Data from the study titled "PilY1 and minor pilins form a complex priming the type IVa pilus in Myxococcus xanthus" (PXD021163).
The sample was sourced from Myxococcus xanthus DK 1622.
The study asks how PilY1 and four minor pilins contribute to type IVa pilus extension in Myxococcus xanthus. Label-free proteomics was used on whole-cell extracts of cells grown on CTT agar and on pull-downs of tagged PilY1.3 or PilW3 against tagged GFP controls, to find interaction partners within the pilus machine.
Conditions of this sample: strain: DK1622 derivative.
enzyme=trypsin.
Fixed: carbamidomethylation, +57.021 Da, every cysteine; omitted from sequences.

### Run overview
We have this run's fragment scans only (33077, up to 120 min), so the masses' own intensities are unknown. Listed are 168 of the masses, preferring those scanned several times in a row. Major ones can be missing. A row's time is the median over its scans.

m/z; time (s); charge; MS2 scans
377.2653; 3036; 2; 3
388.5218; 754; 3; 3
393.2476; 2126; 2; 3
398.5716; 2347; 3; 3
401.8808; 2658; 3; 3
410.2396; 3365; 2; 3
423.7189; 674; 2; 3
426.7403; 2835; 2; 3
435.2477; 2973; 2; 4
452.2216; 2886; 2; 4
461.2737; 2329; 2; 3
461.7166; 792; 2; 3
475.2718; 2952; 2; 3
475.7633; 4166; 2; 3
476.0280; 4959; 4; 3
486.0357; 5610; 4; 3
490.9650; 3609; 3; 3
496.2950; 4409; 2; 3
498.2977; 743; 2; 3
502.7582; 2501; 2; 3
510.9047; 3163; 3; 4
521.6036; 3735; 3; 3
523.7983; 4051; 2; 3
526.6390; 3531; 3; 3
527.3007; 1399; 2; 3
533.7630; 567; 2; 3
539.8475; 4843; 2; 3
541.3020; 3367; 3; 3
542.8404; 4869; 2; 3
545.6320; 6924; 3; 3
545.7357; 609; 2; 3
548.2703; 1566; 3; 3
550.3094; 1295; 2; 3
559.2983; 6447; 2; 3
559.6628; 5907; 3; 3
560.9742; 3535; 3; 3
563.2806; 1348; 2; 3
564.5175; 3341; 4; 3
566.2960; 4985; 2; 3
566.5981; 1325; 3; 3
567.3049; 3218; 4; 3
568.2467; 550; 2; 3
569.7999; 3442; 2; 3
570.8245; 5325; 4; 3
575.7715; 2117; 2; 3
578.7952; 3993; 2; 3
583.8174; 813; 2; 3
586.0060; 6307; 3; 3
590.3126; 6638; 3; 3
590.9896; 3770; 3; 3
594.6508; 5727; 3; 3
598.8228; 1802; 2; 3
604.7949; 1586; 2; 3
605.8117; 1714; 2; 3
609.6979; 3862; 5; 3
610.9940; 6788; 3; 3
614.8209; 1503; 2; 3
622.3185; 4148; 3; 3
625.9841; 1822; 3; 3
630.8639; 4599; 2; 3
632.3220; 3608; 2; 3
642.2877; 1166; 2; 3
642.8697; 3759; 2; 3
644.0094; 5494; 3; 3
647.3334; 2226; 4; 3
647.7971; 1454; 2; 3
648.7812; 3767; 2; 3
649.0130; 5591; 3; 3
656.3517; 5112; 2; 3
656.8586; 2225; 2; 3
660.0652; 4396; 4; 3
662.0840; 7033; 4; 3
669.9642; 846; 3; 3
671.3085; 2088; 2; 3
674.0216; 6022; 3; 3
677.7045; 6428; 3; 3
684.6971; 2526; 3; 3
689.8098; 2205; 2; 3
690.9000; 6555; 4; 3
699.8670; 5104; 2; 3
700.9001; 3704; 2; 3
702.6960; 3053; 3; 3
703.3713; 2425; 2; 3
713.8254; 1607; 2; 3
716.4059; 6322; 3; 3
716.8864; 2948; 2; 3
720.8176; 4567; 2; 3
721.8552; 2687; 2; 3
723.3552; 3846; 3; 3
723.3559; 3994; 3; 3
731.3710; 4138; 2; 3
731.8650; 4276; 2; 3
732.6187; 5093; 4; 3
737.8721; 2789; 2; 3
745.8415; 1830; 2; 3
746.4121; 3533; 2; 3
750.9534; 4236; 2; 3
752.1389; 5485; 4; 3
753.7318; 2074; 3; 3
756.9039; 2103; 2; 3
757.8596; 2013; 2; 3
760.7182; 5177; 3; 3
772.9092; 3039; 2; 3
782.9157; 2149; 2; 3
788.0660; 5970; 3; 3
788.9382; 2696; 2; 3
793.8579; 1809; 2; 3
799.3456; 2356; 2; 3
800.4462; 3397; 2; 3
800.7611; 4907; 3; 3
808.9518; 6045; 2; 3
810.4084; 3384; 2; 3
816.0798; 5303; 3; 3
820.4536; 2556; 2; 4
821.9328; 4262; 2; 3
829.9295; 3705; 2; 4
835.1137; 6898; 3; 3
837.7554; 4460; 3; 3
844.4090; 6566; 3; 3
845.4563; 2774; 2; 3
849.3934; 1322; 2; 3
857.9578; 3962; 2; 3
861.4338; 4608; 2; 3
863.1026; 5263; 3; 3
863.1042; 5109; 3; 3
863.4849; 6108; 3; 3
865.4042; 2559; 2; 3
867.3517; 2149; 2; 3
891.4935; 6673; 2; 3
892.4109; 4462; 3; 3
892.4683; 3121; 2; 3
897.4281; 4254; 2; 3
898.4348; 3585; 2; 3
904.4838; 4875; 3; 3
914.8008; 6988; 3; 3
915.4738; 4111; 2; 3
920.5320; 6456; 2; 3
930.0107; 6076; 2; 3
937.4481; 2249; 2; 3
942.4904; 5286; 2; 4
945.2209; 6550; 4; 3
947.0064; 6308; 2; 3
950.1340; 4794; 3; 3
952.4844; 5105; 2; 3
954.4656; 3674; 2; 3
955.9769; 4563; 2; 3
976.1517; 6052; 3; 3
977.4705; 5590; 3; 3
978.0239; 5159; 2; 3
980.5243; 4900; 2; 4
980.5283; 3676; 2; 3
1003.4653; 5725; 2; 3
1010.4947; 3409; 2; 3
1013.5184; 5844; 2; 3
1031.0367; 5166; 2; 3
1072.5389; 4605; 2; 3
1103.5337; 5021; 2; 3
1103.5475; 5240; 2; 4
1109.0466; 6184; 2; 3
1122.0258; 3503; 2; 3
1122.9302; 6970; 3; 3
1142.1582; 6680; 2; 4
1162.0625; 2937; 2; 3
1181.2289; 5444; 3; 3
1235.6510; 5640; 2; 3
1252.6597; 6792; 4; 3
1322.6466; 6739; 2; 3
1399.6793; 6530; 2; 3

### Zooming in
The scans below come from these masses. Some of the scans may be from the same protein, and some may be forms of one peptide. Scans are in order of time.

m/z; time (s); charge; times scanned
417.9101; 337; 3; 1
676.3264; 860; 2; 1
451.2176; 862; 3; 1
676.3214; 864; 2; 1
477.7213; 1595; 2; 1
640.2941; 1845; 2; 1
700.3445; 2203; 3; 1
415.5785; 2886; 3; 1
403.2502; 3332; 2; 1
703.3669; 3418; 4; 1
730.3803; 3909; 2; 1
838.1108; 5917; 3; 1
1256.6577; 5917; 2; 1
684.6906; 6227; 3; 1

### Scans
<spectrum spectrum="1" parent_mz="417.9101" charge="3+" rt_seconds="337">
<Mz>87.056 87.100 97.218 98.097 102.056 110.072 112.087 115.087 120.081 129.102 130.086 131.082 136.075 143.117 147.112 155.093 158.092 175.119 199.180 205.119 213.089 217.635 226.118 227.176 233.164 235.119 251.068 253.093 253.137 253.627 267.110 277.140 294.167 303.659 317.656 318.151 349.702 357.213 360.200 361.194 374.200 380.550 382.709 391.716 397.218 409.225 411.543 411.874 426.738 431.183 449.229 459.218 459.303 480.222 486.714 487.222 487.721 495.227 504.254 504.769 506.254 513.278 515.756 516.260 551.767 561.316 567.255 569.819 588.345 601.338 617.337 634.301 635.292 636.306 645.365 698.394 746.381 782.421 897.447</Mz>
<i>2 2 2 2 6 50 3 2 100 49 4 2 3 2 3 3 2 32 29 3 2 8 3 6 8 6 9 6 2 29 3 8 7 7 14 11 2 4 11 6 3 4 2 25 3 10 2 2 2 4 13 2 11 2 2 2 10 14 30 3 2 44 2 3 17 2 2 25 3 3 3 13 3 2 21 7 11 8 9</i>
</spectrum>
Suggested sequence: LLKDHGEGVKR
ID confidence: very strong
Protein: DNA helicase (MXAN_5972, Q1CZR6)
Marked peaks:
ion	m/z
imm(E)	102.056
imm(H)	110.072
imm(R-NH3)	112.087
y1-NH3	158.092
y1	175.119
a2	199.180
b2	227.176
internal LKD	357.213
y7-H2O^2+	382.709
y7^2+	391.716
b7^2+	397.218
y8^2+	449.229
y4	459.303
y9-NH3^2+	504.769
y9^2+	513.278
y10^2+	569.819
y5	588.345
y6	645.365
y7	782.421
y8	897.447
Likely co-fragmented peptide: HRPNELSGGQR (3+), giving b2 294.167, y3 360.200, y5 504.254, y6 617.337, b5 634.301, y7 746.381

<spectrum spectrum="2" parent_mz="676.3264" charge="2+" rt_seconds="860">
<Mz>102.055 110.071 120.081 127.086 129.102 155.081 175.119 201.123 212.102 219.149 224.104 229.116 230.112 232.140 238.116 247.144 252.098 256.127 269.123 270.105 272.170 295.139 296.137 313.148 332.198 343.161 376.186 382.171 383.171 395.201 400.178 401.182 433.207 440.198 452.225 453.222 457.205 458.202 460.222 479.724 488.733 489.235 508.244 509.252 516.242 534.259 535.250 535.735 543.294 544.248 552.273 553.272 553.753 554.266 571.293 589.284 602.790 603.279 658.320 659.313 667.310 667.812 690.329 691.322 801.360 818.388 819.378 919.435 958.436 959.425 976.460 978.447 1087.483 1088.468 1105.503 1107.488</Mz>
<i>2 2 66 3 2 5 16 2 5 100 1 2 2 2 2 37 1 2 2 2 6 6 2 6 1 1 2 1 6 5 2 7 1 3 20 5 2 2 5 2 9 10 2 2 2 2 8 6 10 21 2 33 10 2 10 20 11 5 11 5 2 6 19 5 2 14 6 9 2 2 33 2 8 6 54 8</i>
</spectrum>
Suggested sequence: FVEGTQTHGGYR
ID confidence: very strong
Protein: DNA helicase (MXAN_5972, Q1CZR6)
Marked peaks:
ion	m/z
imm(E)	102.055
imm(H)	110.071
imm(F)	120.081
y1	175.119
internal VE-CO	201.123
internal TQ-H2O	212.102
a2	219.149
internal VE	229.116
internal TQ	230.112
b2	247.144
internal THG	296.137
b3	376.186
y3	395.201
y7-NH3^2+	401.182
b4	433.207
y4	452.225
y8^2+	460.222
y9-H2O^2+	479.724
y9^2+	488.733
y9^2+ 13C	489.235
b5-H2O	516.242
b5	534.259
y10-H2O^2+	544.248
y5	589.284
y11^2+	602.790
parent-H2O^2+	667.310
parent-NH3^2+	667.812
y6	690.329
y7-NH3	801.360
y7	818.388
y8	919.435
y9-H2O	958.436
y9-NH3	959.425
y9	976.460
y10-H2O	1087.483
y10-NH3	1088.468
y10	1105.503

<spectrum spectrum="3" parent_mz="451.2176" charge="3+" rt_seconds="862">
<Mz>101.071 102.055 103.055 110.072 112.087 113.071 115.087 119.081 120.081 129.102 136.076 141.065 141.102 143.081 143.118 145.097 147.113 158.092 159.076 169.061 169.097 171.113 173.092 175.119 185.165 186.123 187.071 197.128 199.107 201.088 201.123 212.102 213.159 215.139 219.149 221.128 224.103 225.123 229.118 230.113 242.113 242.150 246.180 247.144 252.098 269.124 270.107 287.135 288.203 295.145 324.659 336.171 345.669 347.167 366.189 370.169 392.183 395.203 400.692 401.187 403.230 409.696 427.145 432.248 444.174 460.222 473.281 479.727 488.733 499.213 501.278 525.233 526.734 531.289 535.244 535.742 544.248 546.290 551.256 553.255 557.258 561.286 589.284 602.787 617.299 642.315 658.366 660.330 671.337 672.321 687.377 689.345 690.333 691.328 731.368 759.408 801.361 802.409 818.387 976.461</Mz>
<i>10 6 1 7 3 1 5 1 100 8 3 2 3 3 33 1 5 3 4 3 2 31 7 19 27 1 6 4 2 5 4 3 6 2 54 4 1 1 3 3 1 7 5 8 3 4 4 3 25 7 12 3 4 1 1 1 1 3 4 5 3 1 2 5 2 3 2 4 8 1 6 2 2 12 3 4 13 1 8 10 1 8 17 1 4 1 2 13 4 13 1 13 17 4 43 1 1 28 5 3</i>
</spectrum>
Same neutral mass as scan 2, in a different charge state and at about the same time. Shared peaks include that scan's y3, y5, y6, y7, y8^2+, y9, y9^2+ and y11^2+.
Suggested sequence: FVEGTQTHGGYR
ID confidence: very strong
Protein: DNA helicase (MXAN_5972, Q1CZR6)
Marked peaks:
ion	m/z
imm(Q)	101.071
imm(E)	102.055
imm(H)	110.072
imm(R-NH3)	112.087
imm(F)	120.081
imm(Y)	136.076
internal GT-H2O	141.065
y1-NH3	158.092
internal GT	159.076
internal EG-H2O	169.061
y1	175.119
internal EG	187.071
internal VE-CO	201.123
internal TQ-H2O	212.102
a2	219.149
internal VE	229.118
internal TQ	230.113
b2	247.144
internal GTQ-H2O	269.124
internal GTQ	287.135
y5^2+	295.145
y6^2+	345.669
y3	395.203
y7-H2O^2+	400.692
y7-NH3^2+	401.187
y7^2+	409.696
y8^2+	460.222
y9-H2O^2+	479.727
y9^2+	488.733
y10-H2O^2+	544.248
y10^2+	553.255
y5	589.284
y11^2+	602.787
y6-H2O	672.321
y6	690.333
y7-NH3	801.361
y7	818.387
y9	976.461

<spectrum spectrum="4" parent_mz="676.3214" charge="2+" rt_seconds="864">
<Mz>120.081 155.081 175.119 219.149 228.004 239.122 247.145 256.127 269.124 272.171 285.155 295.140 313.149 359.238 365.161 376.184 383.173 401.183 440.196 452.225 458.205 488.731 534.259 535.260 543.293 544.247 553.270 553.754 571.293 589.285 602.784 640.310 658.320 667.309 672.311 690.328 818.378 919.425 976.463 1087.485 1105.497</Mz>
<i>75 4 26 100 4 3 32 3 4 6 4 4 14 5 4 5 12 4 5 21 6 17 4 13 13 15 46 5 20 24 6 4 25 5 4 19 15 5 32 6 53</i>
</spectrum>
Same neutral mass as scan 3, in a different charge state and at about the same time. Shared peaks include scan 3's b2, y1, y5, y6, y7, y9, y9^2+ and y11^2+.
Suggested sequence: FVEGTQTHGGYR
ID confidence: very strong
Protein: DNA helicase (MXAN_5972, Q1CZR6)
Marked peaks:
ion	m/z
imm(F)	120.081
y1	175.119
a2	219.149
b2	247.145
b3	376.184
y7-NH3^2+	401.183
y4	452.225
y9^2+	488.731
b5	534.259
y10-H2O^2+	544.247
y5	589.285
y11^2+	602.784
parent-H2O^2+	667.309
y6-H2O	672.311
y6	690.328
y7	818.378
y8	919.425
y9	976.463
y10-H2O	1087.485
y10	1105.497

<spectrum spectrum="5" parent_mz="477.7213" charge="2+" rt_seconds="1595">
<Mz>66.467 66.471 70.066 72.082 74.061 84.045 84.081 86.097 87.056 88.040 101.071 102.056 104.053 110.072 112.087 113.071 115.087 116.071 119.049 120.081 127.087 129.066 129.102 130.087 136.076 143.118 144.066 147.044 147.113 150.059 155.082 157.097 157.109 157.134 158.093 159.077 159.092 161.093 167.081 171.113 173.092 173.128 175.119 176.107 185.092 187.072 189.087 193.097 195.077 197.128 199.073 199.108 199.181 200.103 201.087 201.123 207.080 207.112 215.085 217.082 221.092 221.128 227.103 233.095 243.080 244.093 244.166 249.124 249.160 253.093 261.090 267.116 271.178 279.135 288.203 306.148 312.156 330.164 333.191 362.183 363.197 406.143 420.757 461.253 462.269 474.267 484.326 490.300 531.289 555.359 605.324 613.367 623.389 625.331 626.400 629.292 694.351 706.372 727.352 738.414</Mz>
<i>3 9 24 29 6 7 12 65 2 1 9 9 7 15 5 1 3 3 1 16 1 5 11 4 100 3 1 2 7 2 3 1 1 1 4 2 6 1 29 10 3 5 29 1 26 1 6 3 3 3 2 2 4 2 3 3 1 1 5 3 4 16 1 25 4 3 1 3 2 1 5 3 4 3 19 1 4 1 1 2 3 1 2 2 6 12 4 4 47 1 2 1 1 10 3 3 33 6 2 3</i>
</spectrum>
Suggested sequence: EMYGGELR
ID confidence: very strong
Protein: DNA helicase (MXAN_5972, Q1CZR6)
Marked peaks:
ion	m/z
imm(E-H2O)	84.045
imm(L/I)	86.097
a1	102.056
imm(M)	104.053
imm(R-NH3)	112.087
imm(Y)	136.076
y1-H2O	157.109
y1-NH3	158.093
internal GE-CO	159.077
y1	175.119
internal GE	187.072
internal YG-CO	193.097
internal YG	221.092
a2	233.095
b2-H2O	243.080
internal GGE	244.093
b2	261.090
y2-NH3	271.178
y2	288.203
b3-H2O	406.143
y4	474.267
y5	531.289
y6	694.351

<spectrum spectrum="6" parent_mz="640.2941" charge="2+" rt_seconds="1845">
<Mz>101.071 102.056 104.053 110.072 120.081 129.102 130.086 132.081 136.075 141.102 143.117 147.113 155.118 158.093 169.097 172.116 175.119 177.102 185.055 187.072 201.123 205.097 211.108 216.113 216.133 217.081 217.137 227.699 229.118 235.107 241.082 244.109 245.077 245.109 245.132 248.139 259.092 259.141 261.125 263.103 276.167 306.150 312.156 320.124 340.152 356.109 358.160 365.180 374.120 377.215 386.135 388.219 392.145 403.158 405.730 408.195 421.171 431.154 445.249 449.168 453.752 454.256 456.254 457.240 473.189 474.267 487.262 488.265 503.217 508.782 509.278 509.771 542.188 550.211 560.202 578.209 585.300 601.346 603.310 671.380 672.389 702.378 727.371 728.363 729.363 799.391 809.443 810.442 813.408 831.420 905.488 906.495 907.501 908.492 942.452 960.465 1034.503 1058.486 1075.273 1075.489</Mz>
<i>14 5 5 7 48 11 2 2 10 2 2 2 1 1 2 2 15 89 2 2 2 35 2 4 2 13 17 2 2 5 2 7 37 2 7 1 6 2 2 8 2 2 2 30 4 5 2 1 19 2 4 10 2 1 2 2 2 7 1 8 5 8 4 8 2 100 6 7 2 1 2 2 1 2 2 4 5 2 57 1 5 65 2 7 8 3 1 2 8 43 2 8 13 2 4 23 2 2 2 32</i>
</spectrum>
Suggested sequence: GFDEEVEPTTR
ID confidence: very strong
Protein: DNA helicase (MXAN_5972, Q1CZR6)
Marked peaks:
ion	m/z
imm(E)	102.056
imm(F)	120.081
y1-NH3	158.093
y1	175.119
a2	177.102
internal EV-CO	201.123
b2	205.097
internal EV-H2O	211.108
internal DE-CO	217.081
internal EV	229.118
internal FD-CO	235.107
internal EE-H2O	241.082
internal DE	245.077
internal EE	259.092
y2-NH3	259.141
internal FD	263.103
y2	276.167
b3	320.124
internal EEV-H2O	340.152
internal DEE-H2O	356.109
internal EEV	358.160
internal DEE	374.120
y3	377.215
internal FDE	392.145
a4	421.171
b4-H2O	431.154
b4	449.168
y4-H2O	456.254
y4-NH3	457.240
internal DEEV	473.189
y4	474.267
a5	550.211
b5-H2O	560.202
b5	578.209
y5-H2O	585.300
y5	603.310
y6	702.378
y7-H2O	813.408
y7	831.420
y8-H2O	942.452
y8	960.465
y9	1075.489

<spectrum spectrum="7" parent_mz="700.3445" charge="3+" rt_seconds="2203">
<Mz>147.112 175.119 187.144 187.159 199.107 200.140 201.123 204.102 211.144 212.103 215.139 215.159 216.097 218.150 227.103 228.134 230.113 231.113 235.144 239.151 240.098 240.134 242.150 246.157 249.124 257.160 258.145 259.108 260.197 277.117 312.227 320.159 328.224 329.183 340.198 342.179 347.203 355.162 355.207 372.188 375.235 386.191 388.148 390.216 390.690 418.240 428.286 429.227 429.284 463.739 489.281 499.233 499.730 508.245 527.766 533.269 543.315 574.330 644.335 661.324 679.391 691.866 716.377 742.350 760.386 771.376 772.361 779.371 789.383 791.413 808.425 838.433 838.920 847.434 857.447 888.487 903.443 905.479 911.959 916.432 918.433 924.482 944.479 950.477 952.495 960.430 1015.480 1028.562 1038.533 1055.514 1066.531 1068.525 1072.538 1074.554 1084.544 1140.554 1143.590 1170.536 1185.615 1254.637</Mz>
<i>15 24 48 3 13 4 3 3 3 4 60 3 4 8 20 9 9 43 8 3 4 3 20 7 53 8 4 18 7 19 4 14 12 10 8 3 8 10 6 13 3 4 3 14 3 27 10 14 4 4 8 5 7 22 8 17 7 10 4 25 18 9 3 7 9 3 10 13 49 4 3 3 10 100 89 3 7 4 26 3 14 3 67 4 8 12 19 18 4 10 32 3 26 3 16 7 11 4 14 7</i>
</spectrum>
Suggested sequence: EFEPTRPLNPEQQDATAR
ID confidence: very strong
Protein: DNA helicase (MXAN_5972, Q1CZR6)
Marked peaks:
ion	m/z
y1	175.119
y2	246.157
a2	249.124
b2-H2O	259.108
b2	277.117
y3	347.203
internal PEQ	355.162
internal PTR	355.207
y7-H2O^2+	386.191
b3-H2O	388.148
y4	418.240
y9-H2O^2+	499.233
y9-NH3^2+	499.730
y9^2+	508.245
y5	533.269
y6	661.324
internal PTRPLN	679.391
b6-H2O	742.350
y7-H2O	771.376
y7-NH3	772.361
y7	789.383
y15-H2O^2+	838.433
y15-NH3^2+	838.920
y15^2+	847.434
y16-NH3^2+	903.443
y16^2+	911.959
y8	918.433
b8-H2O	952.495
y9	1015.480
b9-H2O	1066.531
b9	1084.544
Likely co-fragmented peptide: KQDPNEVISEIK (2+), giving y1 147.112, b2 257.160, y2 260.197, b3 372.188, b8 924.482, y9 1028.562, b10 1140.554, y10 1143.590

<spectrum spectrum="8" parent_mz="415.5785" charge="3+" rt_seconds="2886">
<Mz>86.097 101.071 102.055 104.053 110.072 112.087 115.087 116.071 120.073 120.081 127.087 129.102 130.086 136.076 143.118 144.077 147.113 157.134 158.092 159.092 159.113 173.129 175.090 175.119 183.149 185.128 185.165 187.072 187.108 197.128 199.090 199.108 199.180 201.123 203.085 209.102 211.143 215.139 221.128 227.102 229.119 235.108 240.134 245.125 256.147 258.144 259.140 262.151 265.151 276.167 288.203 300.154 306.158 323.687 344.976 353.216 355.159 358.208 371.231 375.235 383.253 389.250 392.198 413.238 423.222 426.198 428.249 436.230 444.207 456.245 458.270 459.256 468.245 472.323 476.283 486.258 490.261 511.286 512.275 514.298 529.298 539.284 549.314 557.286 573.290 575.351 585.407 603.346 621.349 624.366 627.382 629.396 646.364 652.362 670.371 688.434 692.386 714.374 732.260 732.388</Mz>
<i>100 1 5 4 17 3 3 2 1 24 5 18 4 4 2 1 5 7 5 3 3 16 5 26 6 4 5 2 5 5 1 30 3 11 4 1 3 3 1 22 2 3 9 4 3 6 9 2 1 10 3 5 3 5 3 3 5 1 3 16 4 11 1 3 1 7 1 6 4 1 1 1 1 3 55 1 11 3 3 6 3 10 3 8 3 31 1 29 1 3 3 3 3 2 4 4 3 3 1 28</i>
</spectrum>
Suggested sequence: EKDAIIVSLTR
ID confidence: very strong
Protein: DNA helicase (MXAN_5972, Q1CZR6)
Marked peaks:
ion	m/z
imm(L/I)	86.097
a1	102.055
imm(R-NH3)	112.087
internal AI-CO	157.134
y1-NH3	158.092
internal VS-CO	159.113
internal SL-CO	173.129
y1	175.119
internal AI	185.128
internal DA	187.072
internal VS	187.108
internal LT-H2O	197.128
internal SL	201.123
internal LT	215.139
b2-H2O	240.134
b2	258.144
y2-NH3	259.140
y2	276.167
internal DAI	300.154
b3-H2O	355.159
y3	389.250
internal DAII	413.238
b4-H2O	426.198
internal KDAI	428.249
b4	444.207
y4-H2O	458.270
y4-NH3	459.256
y4	476.283
a5	529.298
b5-H2O	539.284
b5	557.286
y5	575.351
b6-H2O	652.362
b6	670.371
y6	688.434

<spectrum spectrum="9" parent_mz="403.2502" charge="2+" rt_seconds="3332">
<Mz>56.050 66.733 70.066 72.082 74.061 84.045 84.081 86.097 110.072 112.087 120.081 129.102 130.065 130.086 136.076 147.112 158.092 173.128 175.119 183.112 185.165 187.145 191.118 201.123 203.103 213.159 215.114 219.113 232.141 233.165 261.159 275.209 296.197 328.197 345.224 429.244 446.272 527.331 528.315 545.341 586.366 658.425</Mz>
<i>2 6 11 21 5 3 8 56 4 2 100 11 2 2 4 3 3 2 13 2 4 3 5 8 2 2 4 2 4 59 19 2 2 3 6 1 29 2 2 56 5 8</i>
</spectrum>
Suggested sequence: FLVTLGR
ID confidence: very strong
Protein: DNA helicase (MXAN_5972, Q1CZR6)
Marked peaks:
ion	m/z
imm(V)	72.082
imm(T)	74.061
imm(L/I)	86.097
imm(R-NH3)	112.087
imm(F)	120.081
y1-NH3	158.092
internal VT-CO	173.128
y1	175.119
internal VT-H2O	183.112
internal LV-CO	185.165
internal VT	201.123
internal LV	213.159
y2-NH3	215.114
y2	232.141
a2	233.165
b2	261.159
y3-NH3	328.197
y3	345.224
y4-NH3	429.244
y4	446.272
y5-H2O	527.331
y5-NH3	528.315
y5	545.341
y6	658.425

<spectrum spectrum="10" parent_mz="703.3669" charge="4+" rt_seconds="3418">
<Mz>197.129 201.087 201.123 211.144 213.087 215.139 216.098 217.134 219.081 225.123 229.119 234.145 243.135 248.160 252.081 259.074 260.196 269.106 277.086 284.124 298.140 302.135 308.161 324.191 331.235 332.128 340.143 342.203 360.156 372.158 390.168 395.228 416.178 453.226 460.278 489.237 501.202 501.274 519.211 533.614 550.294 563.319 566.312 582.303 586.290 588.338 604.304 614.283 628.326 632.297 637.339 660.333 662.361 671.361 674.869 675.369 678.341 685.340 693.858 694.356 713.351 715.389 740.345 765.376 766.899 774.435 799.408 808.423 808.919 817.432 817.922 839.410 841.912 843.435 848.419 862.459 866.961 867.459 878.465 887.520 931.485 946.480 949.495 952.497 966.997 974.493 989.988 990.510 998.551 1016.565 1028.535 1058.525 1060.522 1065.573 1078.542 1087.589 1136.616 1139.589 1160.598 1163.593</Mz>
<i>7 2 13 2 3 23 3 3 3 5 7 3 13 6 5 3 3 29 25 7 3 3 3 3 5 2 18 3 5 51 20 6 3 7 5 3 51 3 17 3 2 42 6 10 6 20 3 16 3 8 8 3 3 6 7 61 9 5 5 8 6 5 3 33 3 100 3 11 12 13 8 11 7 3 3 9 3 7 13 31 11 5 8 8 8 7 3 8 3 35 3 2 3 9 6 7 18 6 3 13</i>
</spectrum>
Suggested sequence: EIVEKEDKPAPPAAGTVEALSDPAFTK
ID confidence: very strong
Protein: Segregation and condensation protein B (scpB, Q1D5Q1)
Marked peaks:
ion	m/z
a2	215.139
b2-H2O	225.123
b2	243.135
y2	248.160
internal DPA	284.124
b3-H2O	324.191
b3	342.203
y3	395.228
y5	563.319
b5-NH3	582.303
y6-H2O	660.333
y6	678.341
b13-H2O^2+	693.858
b13-NH3^2+	694.356
y7	765.376
b15^2+	766.899
b16-H2O^2+	808.423
b16-NH3^2+	808.919
b16^2+	817.432
b17^2+	866.961
y8	878.465
b18^2+	931.485
y9	949.495
b19^2+	966.997
y10-H2O	1060.522
y10	1078.542
b10	1139.589
y11-NH3	1160.598

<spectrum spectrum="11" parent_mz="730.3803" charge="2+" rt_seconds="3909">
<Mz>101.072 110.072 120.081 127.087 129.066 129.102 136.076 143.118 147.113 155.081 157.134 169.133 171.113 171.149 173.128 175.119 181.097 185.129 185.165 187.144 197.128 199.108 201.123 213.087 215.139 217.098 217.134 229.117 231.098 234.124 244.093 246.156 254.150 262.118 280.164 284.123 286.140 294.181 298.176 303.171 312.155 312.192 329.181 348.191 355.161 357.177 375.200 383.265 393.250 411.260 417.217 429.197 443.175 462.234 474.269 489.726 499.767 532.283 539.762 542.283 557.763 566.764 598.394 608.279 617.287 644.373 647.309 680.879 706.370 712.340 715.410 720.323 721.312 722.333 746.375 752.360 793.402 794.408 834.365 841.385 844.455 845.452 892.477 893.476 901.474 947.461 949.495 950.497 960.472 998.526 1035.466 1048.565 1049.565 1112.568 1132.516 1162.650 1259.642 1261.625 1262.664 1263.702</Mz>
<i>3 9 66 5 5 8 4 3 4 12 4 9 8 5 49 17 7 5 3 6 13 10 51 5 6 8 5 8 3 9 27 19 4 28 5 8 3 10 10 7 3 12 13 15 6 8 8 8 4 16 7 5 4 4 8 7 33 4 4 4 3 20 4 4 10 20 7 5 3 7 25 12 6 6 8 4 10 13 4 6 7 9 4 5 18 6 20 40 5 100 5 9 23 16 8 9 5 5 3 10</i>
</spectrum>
Suggested sequence: SLFNPGEAGLVEAR
ID confidence: very strong
Protein: DNA helicase (MXAN_5972, Q1CZR6)
Marked peaks:
ion	m/z
internal AG-CO	101.072
imm(F)	120.081
internal PG-CO	127.087
internal AG	129.066
internal GL-CO	143.118
internal PG	155.081
internal GL	171.113
a2	173.128
y1	175.119
b2	201.123
internal VE	229.117
internal FN-CO	234.124
y2	246.156
internal FN	262.118
internal PGE	284.123
b3	348.191
internal PGEA	355.161
y3	375.200
b4	462.234
y4	474.269
y10^2+	499.767
y6	644.373
y7	715.410
y8	844.455
y9	901.474
y10	998.526
y11	1112.568
y12	1259.642
Likely co-fragmented peptide: VPTLVGVSSLTTER (2+), giving b2 197.128, b3 298.176, b4 411.260, y6 706.370, y7 793.402, y8 892.477, y9 949.495, y10 1048.565

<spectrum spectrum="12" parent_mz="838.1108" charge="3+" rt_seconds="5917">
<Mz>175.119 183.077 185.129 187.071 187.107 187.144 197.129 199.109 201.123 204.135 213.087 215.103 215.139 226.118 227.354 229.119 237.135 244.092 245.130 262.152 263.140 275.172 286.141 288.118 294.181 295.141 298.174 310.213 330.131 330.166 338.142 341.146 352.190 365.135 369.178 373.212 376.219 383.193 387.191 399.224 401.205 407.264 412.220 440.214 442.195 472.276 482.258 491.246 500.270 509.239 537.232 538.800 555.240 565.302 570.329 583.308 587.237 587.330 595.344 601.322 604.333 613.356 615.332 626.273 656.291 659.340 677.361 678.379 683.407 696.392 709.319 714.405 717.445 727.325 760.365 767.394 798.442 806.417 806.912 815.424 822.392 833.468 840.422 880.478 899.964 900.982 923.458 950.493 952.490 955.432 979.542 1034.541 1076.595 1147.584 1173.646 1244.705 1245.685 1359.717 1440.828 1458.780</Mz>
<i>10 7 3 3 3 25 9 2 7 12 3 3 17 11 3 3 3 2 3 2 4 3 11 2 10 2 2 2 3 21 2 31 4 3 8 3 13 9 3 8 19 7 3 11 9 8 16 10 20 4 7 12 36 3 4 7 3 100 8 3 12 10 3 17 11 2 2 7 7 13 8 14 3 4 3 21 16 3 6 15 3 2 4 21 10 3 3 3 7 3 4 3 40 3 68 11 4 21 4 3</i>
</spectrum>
Suggested sequence: TLDAVLTPGADVDAPPVLYLDTAGK
ID confidence: very strong
Protein: DNA helicase (MXAN_5972, Q1CZR6)
Marked peaks:
ion	m/z
internal DA	187.071
y2-NH3	187.107
a2	187.144
b2-H2O	197.129
internal TP	199.109
internal LD-CO	201.123
y2	204.135
internal DV	215.103
b2	215.139
internal PGA	226.118
internal LD	229.119
internal GAD	244.092
y3	275.172
internal DAV	286.141
internal DTA	288.118
internal PPV	294.181
internal PVL	310.213
internal DVD	330.131
b3	330.166
internal PGAD	341.146
y4	376.219
b4-H2O	383.193
internal LDAV	399.224
b4	401.205
internal PPVL	407.264
internal PGADV	440.214
a5	472.276
b5-H2O	482.258
y5	491.246
b5	500.270
y10^2+	538.800
internal PGADVD	555.240
internal PPVLY	570.329
y11^2+	587.330
b6-H2O	595.344
y6	604.333
b6	613.356
b7-H2O	696.392
b7	714.405
y7	767.394
y8	880.478
y18^2+	899.964
y19^2+	950.493
y9	979.542
y10	1076.595
y11	1173.646
y13	1359.717
y14	1458.780

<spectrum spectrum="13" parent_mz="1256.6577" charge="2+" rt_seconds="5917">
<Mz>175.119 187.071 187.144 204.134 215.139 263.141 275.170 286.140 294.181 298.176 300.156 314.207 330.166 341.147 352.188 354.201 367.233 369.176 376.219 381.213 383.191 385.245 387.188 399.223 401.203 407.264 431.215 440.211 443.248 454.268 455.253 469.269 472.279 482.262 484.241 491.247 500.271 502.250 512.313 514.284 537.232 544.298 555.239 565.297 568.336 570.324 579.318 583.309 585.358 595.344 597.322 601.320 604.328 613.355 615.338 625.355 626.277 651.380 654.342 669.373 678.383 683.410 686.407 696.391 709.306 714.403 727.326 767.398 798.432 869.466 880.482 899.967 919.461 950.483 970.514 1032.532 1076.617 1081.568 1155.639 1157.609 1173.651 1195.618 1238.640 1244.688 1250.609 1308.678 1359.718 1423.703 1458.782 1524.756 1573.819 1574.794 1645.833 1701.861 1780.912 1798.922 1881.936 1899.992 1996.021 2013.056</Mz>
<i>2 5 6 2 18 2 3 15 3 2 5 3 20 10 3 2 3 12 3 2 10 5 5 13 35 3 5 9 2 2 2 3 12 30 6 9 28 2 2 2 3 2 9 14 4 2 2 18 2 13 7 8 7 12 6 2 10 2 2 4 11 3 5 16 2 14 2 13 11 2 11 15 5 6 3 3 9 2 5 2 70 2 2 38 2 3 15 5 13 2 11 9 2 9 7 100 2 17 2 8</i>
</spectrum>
The same neutral mass as scan 12, in a different charge state and at about the same time. Shared peaks include that scan's y6, y7, y8, y11, y13, y14, y18^2+ and y19^2+.
Suggested sequence: TLDAVLTPGADVDAPPVLYLDTAGK
ID confidence: very strong
Protein: DNA helicase (MXAN_5972, Q1CZR6)
Marked peaks:
ion	m/z
internal DA	187.071
a2	187.144
y2	204.134
b2	215.139
y3	275.170
internal DAV	286.140
internal PPV	294.181
internal LDA	300.156
internal VLT	314.207
b3	330.166
internal PGAD	341.147
y4	376.219
b4-H2O	383.191
internal AVLT	385.245
internal LDAV	399.223
b4	401.203
internal PPVL	407.264
internal PGADV	440.211
a5	472.279
b5-H2O	482.262
y5	491.247
b5	500.271
internal PGADVD	555.239
a6	585.358
b6-H2O	595.344
y6	604.328
b6	613.355
internal PPVLYL	683.410
a7	686.407
b7-H2O	696.391
b7	714.403
y7	767.398
y8	880.482
y18^2+	899.967
y19^2+	950.483
y11-H2O	1155.639
y11	1173.651
y12	1244.688
y13	1359.718
y14	1458.782
y15	1573.819
y17	1701.861
y18-H2O	1780.912
y18	1798.922
y19-H2O	1881.936
y19	1899.992
y20-NH3	1996.021
y20	2013.056

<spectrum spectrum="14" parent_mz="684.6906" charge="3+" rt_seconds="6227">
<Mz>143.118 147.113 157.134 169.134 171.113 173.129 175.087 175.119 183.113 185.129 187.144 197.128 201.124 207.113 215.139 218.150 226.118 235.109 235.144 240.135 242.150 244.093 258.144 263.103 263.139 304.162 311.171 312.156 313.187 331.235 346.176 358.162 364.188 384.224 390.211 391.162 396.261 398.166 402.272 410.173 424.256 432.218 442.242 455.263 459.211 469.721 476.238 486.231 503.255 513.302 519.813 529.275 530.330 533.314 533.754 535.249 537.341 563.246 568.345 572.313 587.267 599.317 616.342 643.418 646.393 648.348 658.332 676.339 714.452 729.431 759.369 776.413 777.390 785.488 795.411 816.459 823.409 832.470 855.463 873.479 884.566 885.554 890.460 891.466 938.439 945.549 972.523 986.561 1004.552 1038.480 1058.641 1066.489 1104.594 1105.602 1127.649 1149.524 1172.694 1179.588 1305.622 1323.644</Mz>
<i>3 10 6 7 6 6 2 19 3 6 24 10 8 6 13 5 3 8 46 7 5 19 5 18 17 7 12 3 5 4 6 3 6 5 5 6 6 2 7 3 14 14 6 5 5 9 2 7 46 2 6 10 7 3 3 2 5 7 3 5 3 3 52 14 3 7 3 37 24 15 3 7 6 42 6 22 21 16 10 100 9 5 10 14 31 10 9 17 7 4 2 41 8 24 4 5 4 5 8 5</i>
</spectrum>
Suggested sequence: ARDVSFFDQLGSLLAQER
ID confidence: very strong
Protein: DNA helicase (MXAN_5972, Q1CZR6)
Marked peaks:
ion	m/z
internal LG-CO	143.118
internal LA-CO	157.134
internal LG	171.113
internal SL-CO	173.129
y1	175.119
internal SL-H2O	183.113
internal LA	185.129
internal SL	201.124
internal SF-CO	207.113
internal SF	235.109
internal LGS-H2O	240.135
internal QL	242.150
internal DQ	244.093
internal LGS	258.144
internal FD	263.103
y2	304.162
internal LAQ	313.187
internal FDQ	391.162
internal FFD	410.173
y3	432.218
b4	442.242
b8^2+	469.721
y4-NH3	486.231
y4	503.255
b5	529.275
b9^2+	533.754
y5-NH3	599.317
y5	616.342
a6	648.348
b6-H2O	658.332
b6	676.339
y6	729.431
a7	795.411
y7	816.459
b7	823.409
y15^2+	855.463
y8	873.479
b8	938.439
y9	986.561
b9	1066.489
b10	1179.588
b12-H2O	1305.622
b12	1323.644
Likely co-fragmented peptide: YVTLDEIAAMIK (2+), giving y1 147.113, b2 263.139, b3 364.188, y5 533.314, y6 646.393, y8 890.460, y10 1104.594

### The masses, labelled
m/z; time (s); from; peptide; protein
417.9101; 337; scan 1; LLKDHGEGVKR; DNA helicase (Q1CZR6)
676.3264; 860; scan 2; FVEGTQTHGGYR; DNA helicase (Q1CZR6)
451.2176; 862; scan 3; FVEGTQTHGGYR; DNA helicase (Q1CZR6)
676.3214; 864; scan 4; FVEGTQTHGGYR; DNA helicase (Q1CZR6)
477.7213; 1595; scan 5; EMYGGELR; DNA helicase (Q1CZR6)
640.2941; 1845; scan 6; GFDEEVEPTTR; DNA helicase (Q1CZR6)
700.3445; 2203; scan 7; EFEPTRPLNPEQQDATAR; DNA helicase (Q1CZR6)
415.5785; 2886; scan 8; EKDAIIVSLTR; DNA helicase (Q1CZR6)
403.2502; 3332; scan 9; FLVTLGR; DNA helicase (Q1CZR6)
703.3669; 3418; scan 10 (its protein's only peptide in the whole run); EIVEKEDKPAPPAAGTVEALSDPAFTK; scpB (rests on one peptide)
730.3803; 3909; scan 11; SLFNPGEAGLVEAR; DNA helicase (Q1CZR6)
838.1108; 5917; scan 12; TLDAVLTPGADVDAPPVLYLDTAGK; DNA helicase (Q1CZR6)
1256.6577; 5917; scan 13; TLDAVLTPGADVDAPPVLYLDTAGK; DNA helicase (Q1CZR6)
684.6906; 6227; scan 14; ARDVSFFDQLGSLLAQER; DNA helicase (Q1CZR6)

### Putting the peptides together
- Scans 1, 2, 3, 4, 5, 6, 7, 8, 9, 11, 12, 13 and 14: 10 peptides of DNA helicase (MXAN_5972, Q1CZR6). These scans cover residues 2-19, 61-67, 174-191, 418-428, 447-454, 463-512, 562-572 and 617-628 of its 639 residues.